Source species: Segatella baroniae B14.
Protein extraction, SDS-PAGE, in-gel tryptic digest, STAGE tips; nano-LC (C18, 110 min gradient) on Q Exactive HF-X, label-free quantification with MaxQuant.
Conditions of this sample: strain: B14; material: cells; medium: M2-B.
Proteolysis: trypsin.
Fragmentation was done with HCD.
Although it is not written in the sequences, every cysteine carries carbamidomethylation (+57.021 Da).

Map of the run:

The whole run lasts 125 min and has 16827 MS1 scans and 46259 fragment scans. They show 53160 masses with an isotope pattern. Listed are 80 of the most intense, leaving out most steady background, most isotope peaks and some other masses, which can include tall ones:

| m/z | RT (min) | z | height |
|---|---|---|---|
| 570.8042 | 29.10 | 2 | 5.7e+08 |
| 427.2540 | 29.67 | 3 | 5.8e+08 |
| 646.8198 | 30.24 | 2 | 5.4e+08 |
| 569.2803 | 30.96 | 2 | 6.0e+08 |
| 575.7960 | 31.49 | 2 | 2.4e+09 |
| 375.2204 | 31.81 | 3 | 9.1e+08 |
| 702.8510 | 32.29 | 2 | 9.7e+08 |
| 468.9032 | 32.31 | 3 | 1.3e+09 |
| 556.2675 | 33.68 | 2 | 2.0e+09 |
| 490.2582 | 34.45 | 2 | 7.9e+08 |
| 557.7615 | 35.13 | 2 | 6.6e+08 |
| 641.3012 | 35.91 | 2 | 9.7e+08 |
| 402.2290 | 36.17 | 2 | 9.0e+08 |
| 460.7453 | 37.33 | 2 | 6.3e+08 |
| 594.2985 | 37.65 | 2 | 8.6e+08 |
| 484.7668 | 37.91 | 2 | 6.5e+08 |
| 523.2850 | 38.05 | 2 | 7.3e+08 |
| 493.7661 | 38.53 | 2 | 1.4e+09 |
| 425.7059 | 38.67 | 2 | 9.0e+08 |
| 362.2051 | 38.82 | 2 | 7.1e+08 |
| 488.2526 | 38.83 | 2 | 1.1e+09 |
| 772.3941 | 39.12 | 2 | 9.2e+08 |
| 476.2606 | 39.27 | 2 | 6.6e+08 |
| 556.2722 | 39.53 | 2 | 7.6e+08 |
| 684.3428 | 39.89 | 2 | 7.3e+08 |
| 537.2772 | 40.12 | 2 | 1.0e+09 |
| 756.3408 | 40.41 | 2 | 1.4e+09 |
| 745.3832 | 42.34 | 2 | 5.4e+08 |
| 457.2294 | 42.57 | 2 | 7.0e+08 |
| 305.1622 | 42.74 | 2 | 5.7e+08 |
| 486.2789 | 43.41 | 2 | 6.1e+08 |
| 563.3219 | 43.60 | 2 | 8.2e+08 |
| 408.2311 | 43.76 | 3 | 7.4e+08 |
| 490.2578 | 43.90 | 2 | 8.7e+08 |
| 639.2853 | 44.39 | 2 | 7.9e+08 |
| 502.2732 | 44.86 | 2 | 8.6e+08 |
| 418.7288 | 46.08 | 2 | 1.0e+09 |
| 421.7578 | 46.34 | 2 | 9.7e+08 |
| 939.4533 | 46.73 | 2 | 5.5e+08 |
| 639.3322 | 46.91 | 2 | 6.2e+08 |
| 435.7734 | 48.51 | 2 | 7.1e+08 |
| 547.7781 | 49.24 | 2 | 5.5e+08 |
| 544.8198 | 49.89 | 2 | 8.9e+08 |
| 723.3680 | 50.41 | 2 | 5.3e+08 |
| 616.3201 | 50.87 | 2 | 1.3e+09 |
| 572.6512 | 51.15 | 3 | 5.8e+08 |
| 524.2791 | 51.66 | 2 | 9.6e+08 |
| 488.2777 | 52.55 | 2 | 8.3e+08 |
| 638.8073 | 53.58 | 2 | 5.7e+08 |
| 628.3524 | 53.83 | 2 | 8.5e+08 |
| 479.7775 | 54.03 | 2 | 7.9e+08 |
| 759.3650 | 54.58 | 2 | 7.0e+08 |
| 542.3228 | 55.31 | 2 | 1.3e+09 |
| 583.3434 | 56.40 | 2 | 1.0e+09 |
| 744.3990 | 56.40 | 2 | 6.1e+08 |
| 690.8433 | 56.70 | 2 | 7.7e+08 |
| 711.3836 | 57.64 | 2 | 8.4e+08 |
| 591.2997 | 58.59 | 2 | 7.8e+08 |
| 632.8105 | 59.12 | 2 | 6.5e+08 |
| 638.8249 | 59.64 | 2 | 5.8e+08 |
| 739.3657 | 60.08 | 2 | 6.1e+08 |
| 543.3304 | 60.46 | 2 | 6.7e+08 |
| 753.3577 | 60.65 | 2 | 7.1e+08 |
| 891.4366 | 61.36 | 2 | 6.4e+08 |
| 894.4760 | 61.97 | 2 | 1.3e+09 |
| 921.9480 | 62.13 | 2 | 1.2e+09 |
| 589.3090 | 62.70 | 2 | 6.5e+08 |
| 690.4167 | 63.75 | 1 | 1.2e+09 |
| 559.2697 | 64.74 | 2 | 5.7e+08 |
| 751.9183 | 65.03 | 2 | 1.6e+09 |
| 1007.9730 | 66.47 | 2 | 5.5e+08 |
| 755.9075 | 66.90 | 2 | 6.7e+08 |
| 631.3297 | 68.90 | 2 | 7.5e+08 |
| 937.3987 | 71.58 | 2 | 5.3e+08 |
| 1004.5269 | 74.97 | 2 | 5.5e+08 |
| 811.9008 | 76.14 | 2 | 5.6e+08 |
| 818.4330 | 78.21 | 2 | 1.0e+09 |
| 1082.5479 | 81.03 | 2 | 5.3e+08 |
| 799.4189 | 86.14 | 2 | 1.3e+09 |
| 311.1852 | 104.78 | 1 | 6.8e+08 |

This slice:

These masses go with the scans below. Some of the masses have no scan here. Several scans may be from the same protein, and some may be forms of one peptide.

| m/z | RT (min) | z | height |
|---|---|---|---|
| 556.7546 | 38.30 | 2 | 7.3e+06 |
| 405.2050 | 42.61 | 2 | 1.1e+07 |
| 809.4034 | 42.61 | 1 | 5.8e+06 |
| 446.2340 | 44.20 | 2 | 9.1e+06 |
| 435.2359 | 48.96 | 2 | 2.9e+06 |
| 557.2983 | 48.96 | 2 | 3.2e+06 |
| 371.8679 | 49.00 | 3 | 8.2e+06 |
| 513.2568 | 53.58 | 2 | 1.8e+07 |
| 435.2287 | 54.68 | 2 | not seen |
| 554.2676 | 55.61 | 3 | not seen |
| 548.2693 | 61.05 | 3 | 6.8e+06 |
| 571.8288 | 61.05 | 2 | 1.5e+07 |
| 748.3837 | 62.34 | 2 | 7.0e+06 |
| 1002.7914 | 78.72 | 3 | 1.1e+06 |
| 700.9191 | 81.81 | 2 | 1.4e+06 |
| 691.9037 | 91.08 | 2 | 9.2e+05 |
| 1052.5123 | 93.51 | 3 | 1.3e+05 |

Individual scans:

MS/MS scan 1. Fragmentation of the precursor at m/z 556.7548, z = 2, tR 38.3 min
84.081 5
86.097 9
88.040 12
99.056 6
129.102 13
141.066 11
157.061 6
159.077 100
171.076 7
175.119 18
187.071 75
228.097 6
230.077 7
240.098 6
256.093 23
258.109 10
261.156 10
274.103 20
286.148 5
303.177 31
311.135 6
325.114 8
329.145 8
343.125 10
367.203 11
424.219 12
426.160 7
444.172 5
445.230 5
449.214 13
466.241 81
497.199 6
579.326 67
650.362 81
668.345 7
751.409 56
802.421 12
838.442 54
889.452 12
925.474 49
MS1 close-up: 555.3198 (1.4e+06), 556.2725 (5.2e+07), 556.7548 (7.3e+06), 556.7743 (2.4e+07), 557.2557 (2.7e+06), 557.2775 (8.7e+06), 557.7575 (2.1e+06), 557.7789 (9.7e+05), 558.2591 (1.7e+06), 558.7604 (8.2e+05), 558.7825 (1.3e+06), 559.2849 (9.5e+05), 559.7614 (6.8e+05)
Peak identities: 261.16 = y2 +NK; 424.22 = y3 +Y; 668.35 = y5 +LM; 230.08 = b2 +DN; 129.10 = y1-18; 88.04 = a1; 84.08 = K-17 immonium; 86.10 = L/I immonium
Candidate: DNNTLMYNK (90%)
Protein: Uronate isomerase (uxaC, D8DWI0, Segatella baroniae)
Probably co-isolated: DASSTAIYGAR (2+, m/z 556.27): 175.12 = y1; 187.07 = b2; 274.10 = b3; 303.18 = y3; 466.24 = y4; 579.33 = y5; 650.36 = y6; 751.41 = y7; 838.44 = y8; 925.47 = y9

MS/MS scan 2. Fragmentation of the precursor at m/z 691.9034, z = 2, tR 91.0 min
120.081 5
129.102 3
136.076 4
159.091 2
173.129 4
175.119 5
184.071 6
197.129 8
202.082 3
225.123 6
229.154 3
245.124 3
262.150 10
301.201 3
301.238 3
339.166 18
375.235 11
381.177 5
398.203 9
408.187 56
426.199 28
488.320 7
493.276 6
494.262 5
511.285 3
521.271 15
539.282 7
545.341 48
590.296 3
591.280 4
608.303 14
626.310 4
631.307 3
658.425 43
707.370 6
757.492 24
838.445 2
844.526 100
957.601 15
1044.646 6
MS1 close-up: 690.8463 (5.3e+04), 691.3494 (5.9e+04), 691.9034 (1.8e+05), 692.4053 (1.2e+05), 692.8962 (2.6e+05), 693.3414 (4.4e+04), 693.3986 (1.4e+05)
Peak identities: 175.12 = y1 +R; 262.15 = y2 +S; 375.24 = y3 +L; 488.32 = y4 +L; 545.34 = y5 +G; 658.43 = y6 +L; 757.49 = y7 +V; 844.53 = y8 +S; 957.60 = y9 +L; 1044.65 = y10 +S; 225.12 = b2 +[-17.0265]-QI; 339.17 = b3 +N; 426.20 = b4 +S; 539.28 = b5 +L; 626.31 = b6 +S; 245.12 = y2-17; 408.19 = b4-18; 521.27 = b5-18; 608.30 = b6-18; 707.37 = b7-18; 197.13 = a2; 398.20 = a4; 511.29 = a5; 184.07 = int. NS-18; 202.08 = int. NS
Candidate: [-17.0265]-QINSLSVLGLLSR (99%)
Protein: Uronate isomerase (uxaC, D8DWI0, Segatella baroniae)

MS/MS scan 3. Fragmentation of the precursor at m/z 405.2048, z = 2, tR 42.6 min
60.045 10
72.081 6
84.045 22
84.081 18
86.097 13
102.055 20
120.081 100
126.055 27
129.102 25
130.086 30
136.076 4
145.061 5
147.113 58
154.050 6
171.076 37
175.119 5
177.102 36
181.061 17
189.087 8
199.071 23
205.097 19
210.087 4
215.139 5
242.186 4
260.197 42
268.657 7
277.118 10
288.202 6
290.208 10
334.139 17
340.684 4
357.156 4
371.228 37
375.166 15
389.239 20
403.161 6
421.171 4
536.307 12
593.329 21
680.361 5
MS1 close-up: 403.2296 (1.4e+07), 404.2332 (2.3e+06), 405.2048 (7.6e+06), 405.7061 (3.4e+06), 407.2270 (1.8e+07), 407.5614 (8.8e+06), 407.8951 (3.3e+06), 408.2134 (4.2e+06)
Peak identities: 147.11 = y1 +K; 260.20 = y2 +I; 389.24 = y3 +E; 536.31 = y4 +F; 268.66 = y4^2; 593.33 = y5 +G; 680.36 = y6 +S; 340.68 = y6^2; 421.17 = b4; 129.10 = y1-18; 130.09 = y1-17; 242.19 = y2-18; 371.23 = y3-18; 199.07 = b2-18; 403.16 = b4-18; 102.06 = a1; 189.09 = a2; 145.06 = int. SG; 177.10 = int. GF-28; 205.10 = int. GF; 277.12 = int. FE; 334.14 = int. GFE; 60.05 = S immonium; 84.05 = E-18 immonium; 84.08 = K-17 immonium; 86.10 = L/I immonium; 120.08 = F immonium
Candidate: ESGFEIK (99%)
Protein: Uronate isomerase (uxaC, D8DWI0, Segatella baroniae)

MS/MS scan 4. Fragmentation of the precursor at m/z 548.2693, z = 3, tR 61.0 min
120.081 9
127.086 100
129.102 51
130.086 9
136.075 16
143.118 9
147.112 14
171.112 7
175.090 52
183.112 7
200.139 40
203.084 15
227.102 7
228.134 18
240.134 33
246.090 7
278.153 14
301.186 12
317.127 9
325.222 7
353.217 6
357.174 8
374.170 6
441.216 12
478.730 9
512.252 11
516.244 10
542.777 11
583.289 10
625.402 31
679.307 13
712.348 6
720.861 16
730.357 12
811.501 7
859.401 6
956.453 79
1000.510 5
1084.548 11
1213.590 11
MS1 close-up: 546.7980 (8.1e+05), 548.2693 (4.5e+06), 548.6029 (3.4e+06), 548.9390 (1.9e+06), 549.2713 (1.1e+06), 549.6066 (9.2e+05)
Peak identities: 147.11 = y1 +K; 278.15 = y2 +M; 441.22 = y3 +Y; 512.25 = y4 +A; 583.29 = y5 +A; 730.36 = y6 +F; 859.40 = y7 +E; 956.45 = y8 +P; 478.73 = y8^2; 1084.55 = y9 +K; 542.78 = y9^2; 1213.59 = y10 +E; 720.86 = y12^2 +NI; 203.08 = b2 +AM; 317.13 = b3 +N; 129.10 = y1-18; 130.09 = y1-17; 712.35 = y12-17^2; 175.09 = a2; 200.14 = int. NI-28; 227.10 = int. PE; 228.13 = int. NI; 246.09 = int. MN; 357.17 = int. NIE; 374.17 = int. PEF; 516.24 = int. PEFAA; 679.31 = int. PEFAAY; 120.08 = F immonium; 136.08 = Y immonium
Candidate: AMNIEKPEFAAYMK (99%)
Protein: Uronate isomerase (uxaC, D8DWI0, Segatella baroniae)

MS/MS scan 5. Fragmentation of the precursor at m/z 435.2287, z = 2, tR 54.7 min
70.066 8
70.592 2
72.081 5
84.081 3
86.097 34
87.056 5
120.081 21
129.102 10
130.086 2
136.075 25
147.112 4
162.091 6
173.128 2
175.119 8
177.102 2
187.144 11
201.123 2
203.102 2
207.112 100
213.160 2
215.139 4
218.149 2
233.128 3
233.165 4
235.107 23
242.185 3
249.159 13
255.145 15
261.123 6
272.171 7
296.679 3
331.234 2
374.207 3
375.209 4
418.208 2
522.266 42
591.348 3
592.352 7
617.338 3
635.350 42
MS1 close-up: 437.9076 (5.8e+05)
Peak identities: 175.12 = y1 +R; 272.17 = y2 +P; 522.27 = y4 +SY; 635.35 = y5 +L; 235.11 = b2 +SF; 255.15 = y2-17; 418.21 = y3-17; 617.34 = y5-18; 207.11 = a2; 173.13 = int. LS-28; 201.12 = int. LS; 233.13 = int. YP-28; 261.12 = int. YP; 70.07 = P immonium; 86.10 = L/I immonium; 120.08 = F immonium; 136.08 = Y immonium
Candidate: SFLSYPR (95%)
Protein: Uronate isomerase (uxaC, D8DWI0, Segatella baroniae)

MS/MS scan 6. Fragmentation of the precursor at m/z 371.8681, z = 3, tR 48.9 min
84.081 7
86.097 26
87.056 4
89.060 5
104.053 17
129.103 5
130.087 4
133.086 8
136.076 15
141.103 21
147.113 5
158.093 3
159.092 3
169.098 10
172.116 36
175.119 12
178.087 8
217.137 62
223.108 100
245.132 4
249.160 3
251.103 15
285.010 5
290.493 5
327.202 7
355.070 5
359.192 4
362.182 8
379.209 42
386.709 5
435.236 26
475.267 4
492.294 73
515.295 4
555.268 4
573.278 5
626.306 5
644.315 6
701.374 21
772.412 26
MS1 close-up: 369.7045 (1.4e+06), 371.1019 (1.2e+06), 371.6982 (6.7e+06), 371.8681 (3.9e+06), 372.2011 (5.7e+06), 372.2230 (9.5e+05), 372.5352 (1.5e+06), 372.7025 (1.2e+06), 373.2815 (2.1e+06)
Peak identities: 147.11 = y1 +K; 359.19 = y3 +PD; 515.30 = y4 +R; 701.37 = y5 +W; 772.41 = y6 +A; 386.71 = y6^2; 435.24 = y7^2 +P; 290.49 = y7^3; 245.13 = b2 +MI; 129.10 = y1-18; 130.09 = y1-17; 217.14 = a2; 555.27 = int. WRPD; 84.08 = K-17 immonium; 86.10 = L/I immonium; 104.05 = M immonium; 159.09 = W immonium
Candidate: MIPAWRPDK (99%)
Protein: Uronate isomerase (uxaC, D8DWI0, Segatella baroniae)

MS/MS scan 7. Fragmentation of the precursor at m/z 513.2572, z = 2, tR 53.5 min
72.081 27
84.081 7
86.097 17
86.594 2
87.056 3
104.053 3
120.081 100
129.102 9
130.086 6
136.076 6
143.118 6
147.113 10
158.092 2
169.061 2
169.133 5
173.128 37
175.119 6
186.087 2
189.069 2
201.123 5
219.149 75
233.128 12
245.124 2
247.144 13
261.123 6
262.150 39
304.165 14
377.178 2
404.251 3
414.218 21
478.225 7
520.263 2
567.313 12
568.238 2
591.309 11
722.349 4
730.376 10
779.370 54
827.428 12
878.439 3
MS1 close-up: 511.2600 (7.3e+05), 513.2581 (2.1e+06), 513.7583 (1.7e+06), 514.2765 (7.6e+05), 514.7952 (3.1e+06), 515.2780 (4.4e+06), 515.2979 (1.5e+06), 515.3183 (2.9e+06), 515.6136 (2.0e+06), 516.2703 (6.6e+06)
Peak identities: 175.12 = y1 +R; 262.15 = y2 +S; 377.18 = y3 +D; 478.23 = y4 +T; 591.31 = y5 +L; 722.35 = y6 +M; 779.37 = y7 +G; 878.44 = y8 +V; 247.14 = b2 +FV; 304.17 = b3 +G; 158.09 = y1-17; 245.12 = y2-17; 219.15 = a2; 189.07 = int. GM; 72.08 = V immonium; 86.10 = L/I immonium; 104.05 = M immonium; 120.08 = F immonium
Candidate: FVGMLTDSR (99%)
Protein: Uronate isomerase (uxaC, D8DWI0, Segatella baroniae)

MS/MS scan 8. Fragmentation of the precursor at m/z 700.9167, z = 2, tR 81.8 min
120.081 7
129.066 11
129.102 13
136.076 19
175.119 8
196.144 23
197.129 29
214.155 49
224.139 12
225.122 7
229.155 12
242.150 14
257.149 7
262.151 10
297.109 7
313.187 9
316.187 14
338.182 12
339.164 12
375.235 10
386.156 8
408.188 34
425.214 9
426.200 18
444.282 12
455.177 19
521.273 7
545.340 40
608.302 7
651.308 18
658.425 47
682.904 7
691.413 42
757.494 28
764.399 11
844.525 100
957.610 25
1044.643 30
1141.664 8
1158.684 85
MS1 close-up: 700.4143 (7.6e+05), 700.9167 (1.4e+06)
Peak identities: 175.12 = y1 +R; 262.15 = y2 +S; 375.24 = y3 +L; 545.34 = y5 +GL; 658.43 = y6 +L; 757.49 = y7 +V; 844.53 = y8 +S; 957.61 = y9 +L; 1044.64 = y10 +S; 1158.68 = y11 +N; 242.15 = b2 +QI; 1141.66 = y11-17; 224.14 = b2-18; 225.12 = b2-17; 338.18 = b3-18; 339.16 = b3-17; 425.21 = b4-18; 426.20 = b4-17; 214.16 = a2; 691.41 = precursor-18^2
Candidate: QINSLSVLGLLSR with an M+1 precursor (99%)
Protein: Uronate isomerase (uxaC, D8DWI0, Segatella baroniae)

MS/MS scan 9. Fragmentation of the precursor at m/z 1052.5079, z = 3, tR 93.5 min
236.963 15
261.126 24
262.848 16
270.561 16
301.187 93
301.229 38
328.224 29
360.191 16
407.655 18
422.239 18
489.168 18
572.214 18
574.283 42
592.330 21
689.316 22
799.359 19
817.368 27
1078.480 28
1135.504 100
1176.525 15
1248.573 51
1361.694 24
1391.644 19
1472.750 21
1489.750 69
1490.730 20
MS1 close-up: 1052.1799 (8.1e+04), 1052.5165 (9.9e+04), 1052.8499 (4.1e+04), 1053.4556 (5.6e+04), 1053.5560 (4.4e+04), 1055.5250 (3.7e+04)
Peak identities: 301.19 = y3 +PGK; 574.28 = y6 +GSE; 689.32 = y7 +D; 817.37 = y8 +Q; 1078.48 = y10 +NF; 1135.50 = y11 +G; 1248.57 = y12 +L; 328.22 = b3 +TIL; 592.33 = b5 +YT; 1391.64 = b12; 1490.73 = b13 +V; 799.36 = y8-18; 572.21 = int. PCANE
Candidate: TILYTLN[+0.9840]PCANEVIATMLGNFQDGSEPGK with an M+1 precursor (45%) or TILYTLNPCAN[+0.9840]EVIATMLGNFQDGSEPGK with an M+1 precursor (45%)
Protein: Uronate isomerase (uxaC, D8DWI0, Segatella baroniae)

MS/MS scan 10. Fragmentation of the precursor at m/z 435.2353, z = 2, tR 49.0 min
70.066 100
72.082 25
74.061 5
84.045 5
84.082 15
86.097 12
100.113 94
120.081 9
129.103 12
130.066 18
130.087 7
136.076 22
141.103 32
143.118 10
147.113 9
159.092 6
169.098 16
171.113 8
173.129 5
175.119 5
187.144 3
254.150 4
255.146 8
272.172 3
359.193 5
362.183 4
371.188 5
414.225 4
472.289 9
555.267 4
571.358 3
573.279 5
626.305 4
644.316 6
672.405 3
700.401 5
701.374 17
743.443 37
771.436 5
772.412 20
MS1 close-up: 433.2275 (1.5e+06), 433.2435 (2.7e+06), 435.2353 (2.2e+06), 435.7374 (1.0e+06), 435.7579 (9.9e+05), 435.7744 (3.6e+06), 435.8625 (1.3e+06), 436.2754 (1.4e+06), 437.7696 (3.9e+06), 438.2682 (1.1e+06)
Against scan 6, this peptide measures about 244.13 Da lighter. The peaks in common include scan 6's y1, y3, y5 and y6.
Peak identities: 147.11 = y1 +K; 359.19 = y3 +PD; 701.37 = y5 +WR; 772.41 = y6 +A; 169.10 = b2 +PA; 362.18 = b6^2; 129.10 = y1-18; 130.09 = y1-17; 141.10 = a2; 414.23 = int. AWR; 555.27 = int. WRPD; 70.07 = P immonium; 84.08 = K-17 immonium; 159.09 = W immonium
Candidate: PAWRPDK (90%)
Protein: Uronate isomerase (uxaC, D8DWI0, Segatella baroniae)

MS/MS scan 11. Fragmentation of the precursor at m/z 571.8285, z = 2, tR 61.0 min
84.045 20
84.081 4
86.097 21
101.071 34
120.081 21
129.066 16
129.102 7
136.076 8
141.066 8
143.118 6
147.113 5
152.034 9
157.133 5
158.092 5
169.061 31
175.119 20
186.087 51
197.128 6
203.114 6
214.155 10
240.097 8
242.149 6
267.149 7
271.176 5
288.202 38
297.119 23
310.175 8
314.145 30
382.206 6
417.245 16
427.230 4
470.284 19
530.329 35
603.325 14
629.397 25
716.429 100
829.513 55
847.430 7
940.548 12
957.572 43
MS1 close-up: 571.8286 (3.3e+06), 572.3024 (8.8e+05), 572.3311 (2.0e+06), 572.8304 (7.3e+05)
Peak identities: 175.12 = y1 +R; 288.20 = y2 +I; 417.25 = y3 +E; 530.33 = y4 +L; 629.40 = y5 +V; 716.43 = y6 +S; 829.51 = y7 +L; 957.57 = y8 +Q; 186.09 = b2 +GQ; 314.15 = b3 +Q; 427.23 = b4 +L; 271.18 = y2-17; 940.55 = y8-17; 470.28 = y8-18^2; 169.06 = b2-17; 297.12 = b3-17; 158.09 = a2; 214.16 = int. QL-28; 242.15 = int. QL; 84.05 = E-18 immonium; 86.10 = L/I immonium; 101.07 = Q immonium
Candidate: GQQLSVLEIR (99%)
Protein: Uronate isomerase (uxaC, D8DWI0, Segatella baroniae)

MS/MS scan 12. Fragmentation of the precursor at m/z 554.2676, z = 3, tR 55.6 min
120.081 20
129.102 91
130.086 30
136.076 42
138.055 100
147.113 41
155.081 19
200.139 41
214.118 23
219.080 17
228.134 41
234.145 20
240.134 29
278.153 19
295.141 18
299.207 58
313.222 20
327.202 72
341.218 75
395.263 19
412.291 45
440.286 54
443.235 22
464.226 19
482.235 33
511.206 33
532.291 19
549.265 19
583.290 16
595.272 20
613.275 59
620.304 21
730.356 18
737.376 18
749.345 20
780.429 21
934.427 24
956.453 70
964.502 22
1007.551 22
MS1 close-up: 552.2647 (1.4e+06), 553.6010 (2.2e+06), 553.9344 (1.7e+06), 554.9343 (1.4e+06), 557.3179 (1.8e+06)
Peak identities: 147.11 = y1 +K; 278.15 = y2 +M; 583.29 = y5 +AAY; 730.36 = y6 +F; 956.45 = y8 +PE; 219.08 = b2 +AM[+15.9949]; 129.10 = y1-18; 130.09 = y1-17; 155.08 = b2-64; 120.08 = F immonium; 136.08 = Y immonium
Candidate: AM[+15.9949]NIEKPEFAAYMK with an M+2 precursor (75%) or AM[+15.9949]N[+0.9840]IEKPEFAAYMK with an M+1 precursor (15%)
Deamidation and a 13C precursor both add about 1 Da.
Protein: Uronate isomerase (uxaC, D8DWI0, Segatella baroniae)
Probably co-isolated: HSVSAMLGQEAWESK (3+, m/z 553.93): 234.15 = y2; 482.24 = b5; 549.27 = y4; 613.28 = b6; 620.30 = y5; 749.35 = y6; 934.43 = y8

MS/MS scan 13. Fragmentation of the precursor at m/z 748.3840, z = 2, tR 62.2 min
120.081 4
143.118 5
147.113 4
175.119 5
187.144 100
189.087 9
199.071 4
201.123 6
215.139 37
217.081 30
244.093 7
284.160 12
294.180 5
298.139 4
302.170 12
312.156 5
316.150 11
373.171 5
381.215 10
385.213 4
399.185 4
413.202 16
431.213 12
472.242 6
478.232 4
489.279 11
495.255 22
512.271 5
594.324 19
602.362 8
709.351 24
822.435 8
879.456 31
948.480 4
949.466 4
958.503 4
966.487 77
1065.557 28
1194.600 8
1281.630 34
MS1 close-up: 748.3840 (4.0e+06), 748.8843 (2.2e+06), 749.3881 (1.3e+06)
Peak identities: 147.11 = y1 +K; 294.18 = y2 +F; 381.22 = y3 +S; 495.26 = y4 +N; 594.32 = y5 +V; 709.35 = y6 +D; 822.44 = y7 +I; 879.46 = y8 +G; 966.49 = y9 +S; 1065.56 = y10 +V; 1194.60 = y11 +E; 1281.63 = y12 +S; 215.14 = b2 +TL; 302.17 = b3 +S; 431.21 = b4 +E; 478.23 = y4-17; 948.48 = y9-18; 949.47 = y9-17; 284.16 = b3-18; 413.20 = b4-18; 512.27 = b5-18; 187.14 = a2; 189.09 = int. SE-28; 199.07 = int. SE-18; 201.12 = int. LS; 217.08 = int. SE; 298.14 = int. SEV-18; 316.15 = int. SEV; 373.17 = int. EVSG; 120.08 = F immonium
Candidate: TLSEVSGIDVNSFK (99%)
Protein: Uronate isomerase (uxaC, D8DWI0, Segatella baroniae)

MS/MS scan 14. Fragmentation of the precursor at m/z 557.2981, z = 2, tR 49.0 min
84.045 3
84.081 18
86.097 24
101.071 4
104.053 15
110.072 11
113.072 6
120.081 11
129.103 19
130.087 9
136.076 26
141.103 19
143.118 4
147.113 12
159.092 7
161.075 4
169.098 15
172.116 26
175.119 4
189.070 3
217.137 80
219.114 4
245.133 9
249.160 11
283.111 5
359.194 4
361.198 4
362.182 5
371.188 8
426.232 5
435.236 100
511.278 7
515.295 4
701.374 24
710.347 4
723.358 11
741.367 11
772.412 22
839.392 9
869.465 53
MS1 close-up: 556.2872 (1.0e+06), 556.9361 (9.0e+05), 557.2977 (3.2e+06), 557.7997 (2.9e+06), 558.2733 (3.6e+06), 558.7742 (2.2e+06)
Same neutral mass as scan 6, at another charge and at about the same time. Recurring here: scan 6's b2, y1, y3, y4, y5, y6 and y7^2.
Peak identities: 147.11 = y1 +K; 359.19 = y3 +PD; 515.30 = y4 +R; 701.37 = y5 +W; 772.41 = y6 +A; 869.47 = y7 +P; 435.24 = y7^2; 245.13 = b2 +MI; 129.10 = y1-18; 130.09 = y1-17; 426.23 = y7-18^2; 217.14 = a2; 141.10 = int. PA-28; 169.10 = int. PA; 511.28 = int. PAWR; 723.36 = int. PAWRPD; 84.08 = K-17 immonium; 86.10 = L/I immonium; 104.05 = M immonium; 159.09 = W immonium
Candidate: MIPAWRPDK (99%)
Protein: Uronate isomerase (uxaC, D8DWI0, Segatella baroniae)

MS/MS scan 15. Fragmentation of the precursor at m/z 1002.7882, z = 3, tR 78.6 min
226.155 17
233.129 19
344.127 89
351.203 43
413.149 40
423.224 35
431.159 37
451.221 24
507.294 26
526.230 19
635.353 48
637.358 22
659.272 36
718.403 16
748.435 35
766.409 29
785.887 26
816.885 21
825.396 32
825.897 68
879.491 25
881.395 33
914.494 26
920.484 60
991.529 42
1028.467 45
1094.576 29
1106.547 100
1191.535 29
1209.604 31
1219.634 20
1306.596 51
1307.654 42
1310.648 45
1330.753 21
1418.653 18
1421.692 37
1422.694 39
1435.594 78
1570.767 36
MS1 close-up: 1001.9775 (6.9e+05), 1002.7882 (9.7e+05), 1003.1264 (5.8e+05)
Peak identities: 423.22 = y3 +FEK; 637.36 = y5 +TI; 766.41 = y6 +E; 879.49 = y7 +I; 1094.58 = y9 +SQ; 1209.60 = y10 +D; 1310.65 = y11 +T; 1570.77 = y13 +PY; 785.89 = y13^2; 881.40 = b8; 1028.47 = b9 +F; 1191.54 = b10 +Y; 1435.59 = b12 +DE
Candidate: LSDHGIEEFYDEPYTDSQIETIFEK with an M+1 precursor (90%)
Protein: Uronate isomerase (uxaC, D8DWI0, Segatella baroniae)

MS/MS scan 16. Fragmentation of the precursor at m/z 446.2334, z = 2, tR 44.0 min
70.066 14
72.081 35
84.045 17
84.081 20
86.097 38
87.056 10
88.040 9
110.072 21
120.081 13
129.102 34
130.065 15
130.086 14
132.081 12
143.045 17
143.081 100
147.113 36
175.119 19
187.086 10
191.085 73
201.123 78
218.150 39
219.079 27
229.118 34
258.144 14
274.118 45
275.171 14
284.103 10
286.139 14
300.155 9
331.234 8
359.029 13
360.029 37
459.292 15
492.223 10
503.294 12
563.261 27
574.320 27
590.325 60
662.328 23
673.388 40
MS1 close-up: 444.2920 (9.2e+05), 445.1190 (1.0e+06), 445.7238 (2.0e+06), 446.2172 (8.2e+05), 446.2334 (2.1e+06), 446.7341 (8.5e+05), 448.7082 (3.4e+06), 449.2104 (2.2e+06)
Peak identities: 147.11 = y1 +K; 275.17 = y2 +Q; 459.29 = y4 +AL; 574.32 = y5 +D; 673.39 = y6 +V; 219.08 = b2 +SM; 129.10 = y1-18; 130.09 = y1-17; 258.14 = y2-17; 191.09 = a2; 286.14 = int. VDA; 300.16 = int. DAL; 72.08 = V immonium; 84.05 = Q-17 immonium; 84.08 = K-17 immonium; 86.10 = L/I immonium; 88.04 = D immonium
Candidate: SMVDALQK (99%)
Protein: Uronate isomerase (uxaC, D8DWI0, Segatella baroniae)

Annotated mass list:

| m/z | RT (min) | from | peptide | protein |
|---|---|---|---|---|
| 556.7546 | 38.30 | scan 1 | DNNTLMYNK | uxaC |
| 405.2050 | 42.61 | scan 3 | ESGFEIK | uxaC |
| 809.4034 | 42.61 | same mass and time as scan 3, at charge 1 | ESGFEIK | uxaC |
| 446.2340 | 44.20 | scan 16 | SMVDALQK | uxaC |
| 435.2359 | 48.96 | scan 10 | PAWRPDK | uxaC |
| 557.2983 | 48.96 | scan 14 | MIPAWRPDK | uxaC |
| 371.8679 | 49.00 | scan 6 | MIPAWRPDK | uxaC |
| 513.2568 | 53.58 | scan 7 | FVGMLTDSR | uxaC |
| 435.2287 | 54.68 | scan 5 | SFLSYPR | uxaC |
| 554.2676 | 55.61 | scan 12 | AM[+15.9949]NIEKPEFAAYMK with an M+2 precursor (uncertain) | uxaC |
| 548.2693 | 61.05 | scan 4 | AMNIEKPEFAAYMK | uxaC |
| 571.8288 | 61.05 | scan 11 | GQQLSVLEIR | uxaC |
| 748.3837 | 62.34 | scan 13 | TLSEVSGIDVNSFK | uxaC |
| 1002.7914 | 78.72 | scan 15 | LSDHGIEEFYDEPYTDSQIETIFEK with an M+1 precursor | uxaC |
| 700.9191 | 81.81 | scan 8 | QINSLSVLGLLSR with an M+1 precursor | uxaC |
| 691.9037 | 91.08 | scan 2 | [-17.0265]-QINSLSVLGLLSR | uxaC |
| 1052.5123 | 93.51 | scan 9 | TILYTLN[+0.9840]PCANEVIATMLGNFQDGSEPGK with an M+1 precursor (uncertain) | uxaC |

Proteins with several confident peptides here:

- Scans 1, 2, 3, 4, 5, 6, 7, 8, 9, 10, 11, 12, 13, 14, 15 and 16: 13 peptides of Uronate isomerase (uxaC, D8DWI0, Segatella baroniae). These scans cover residues 172-223, 235-259, 263-272, 302-310, 345-373 and 392-420 of its 467 residues.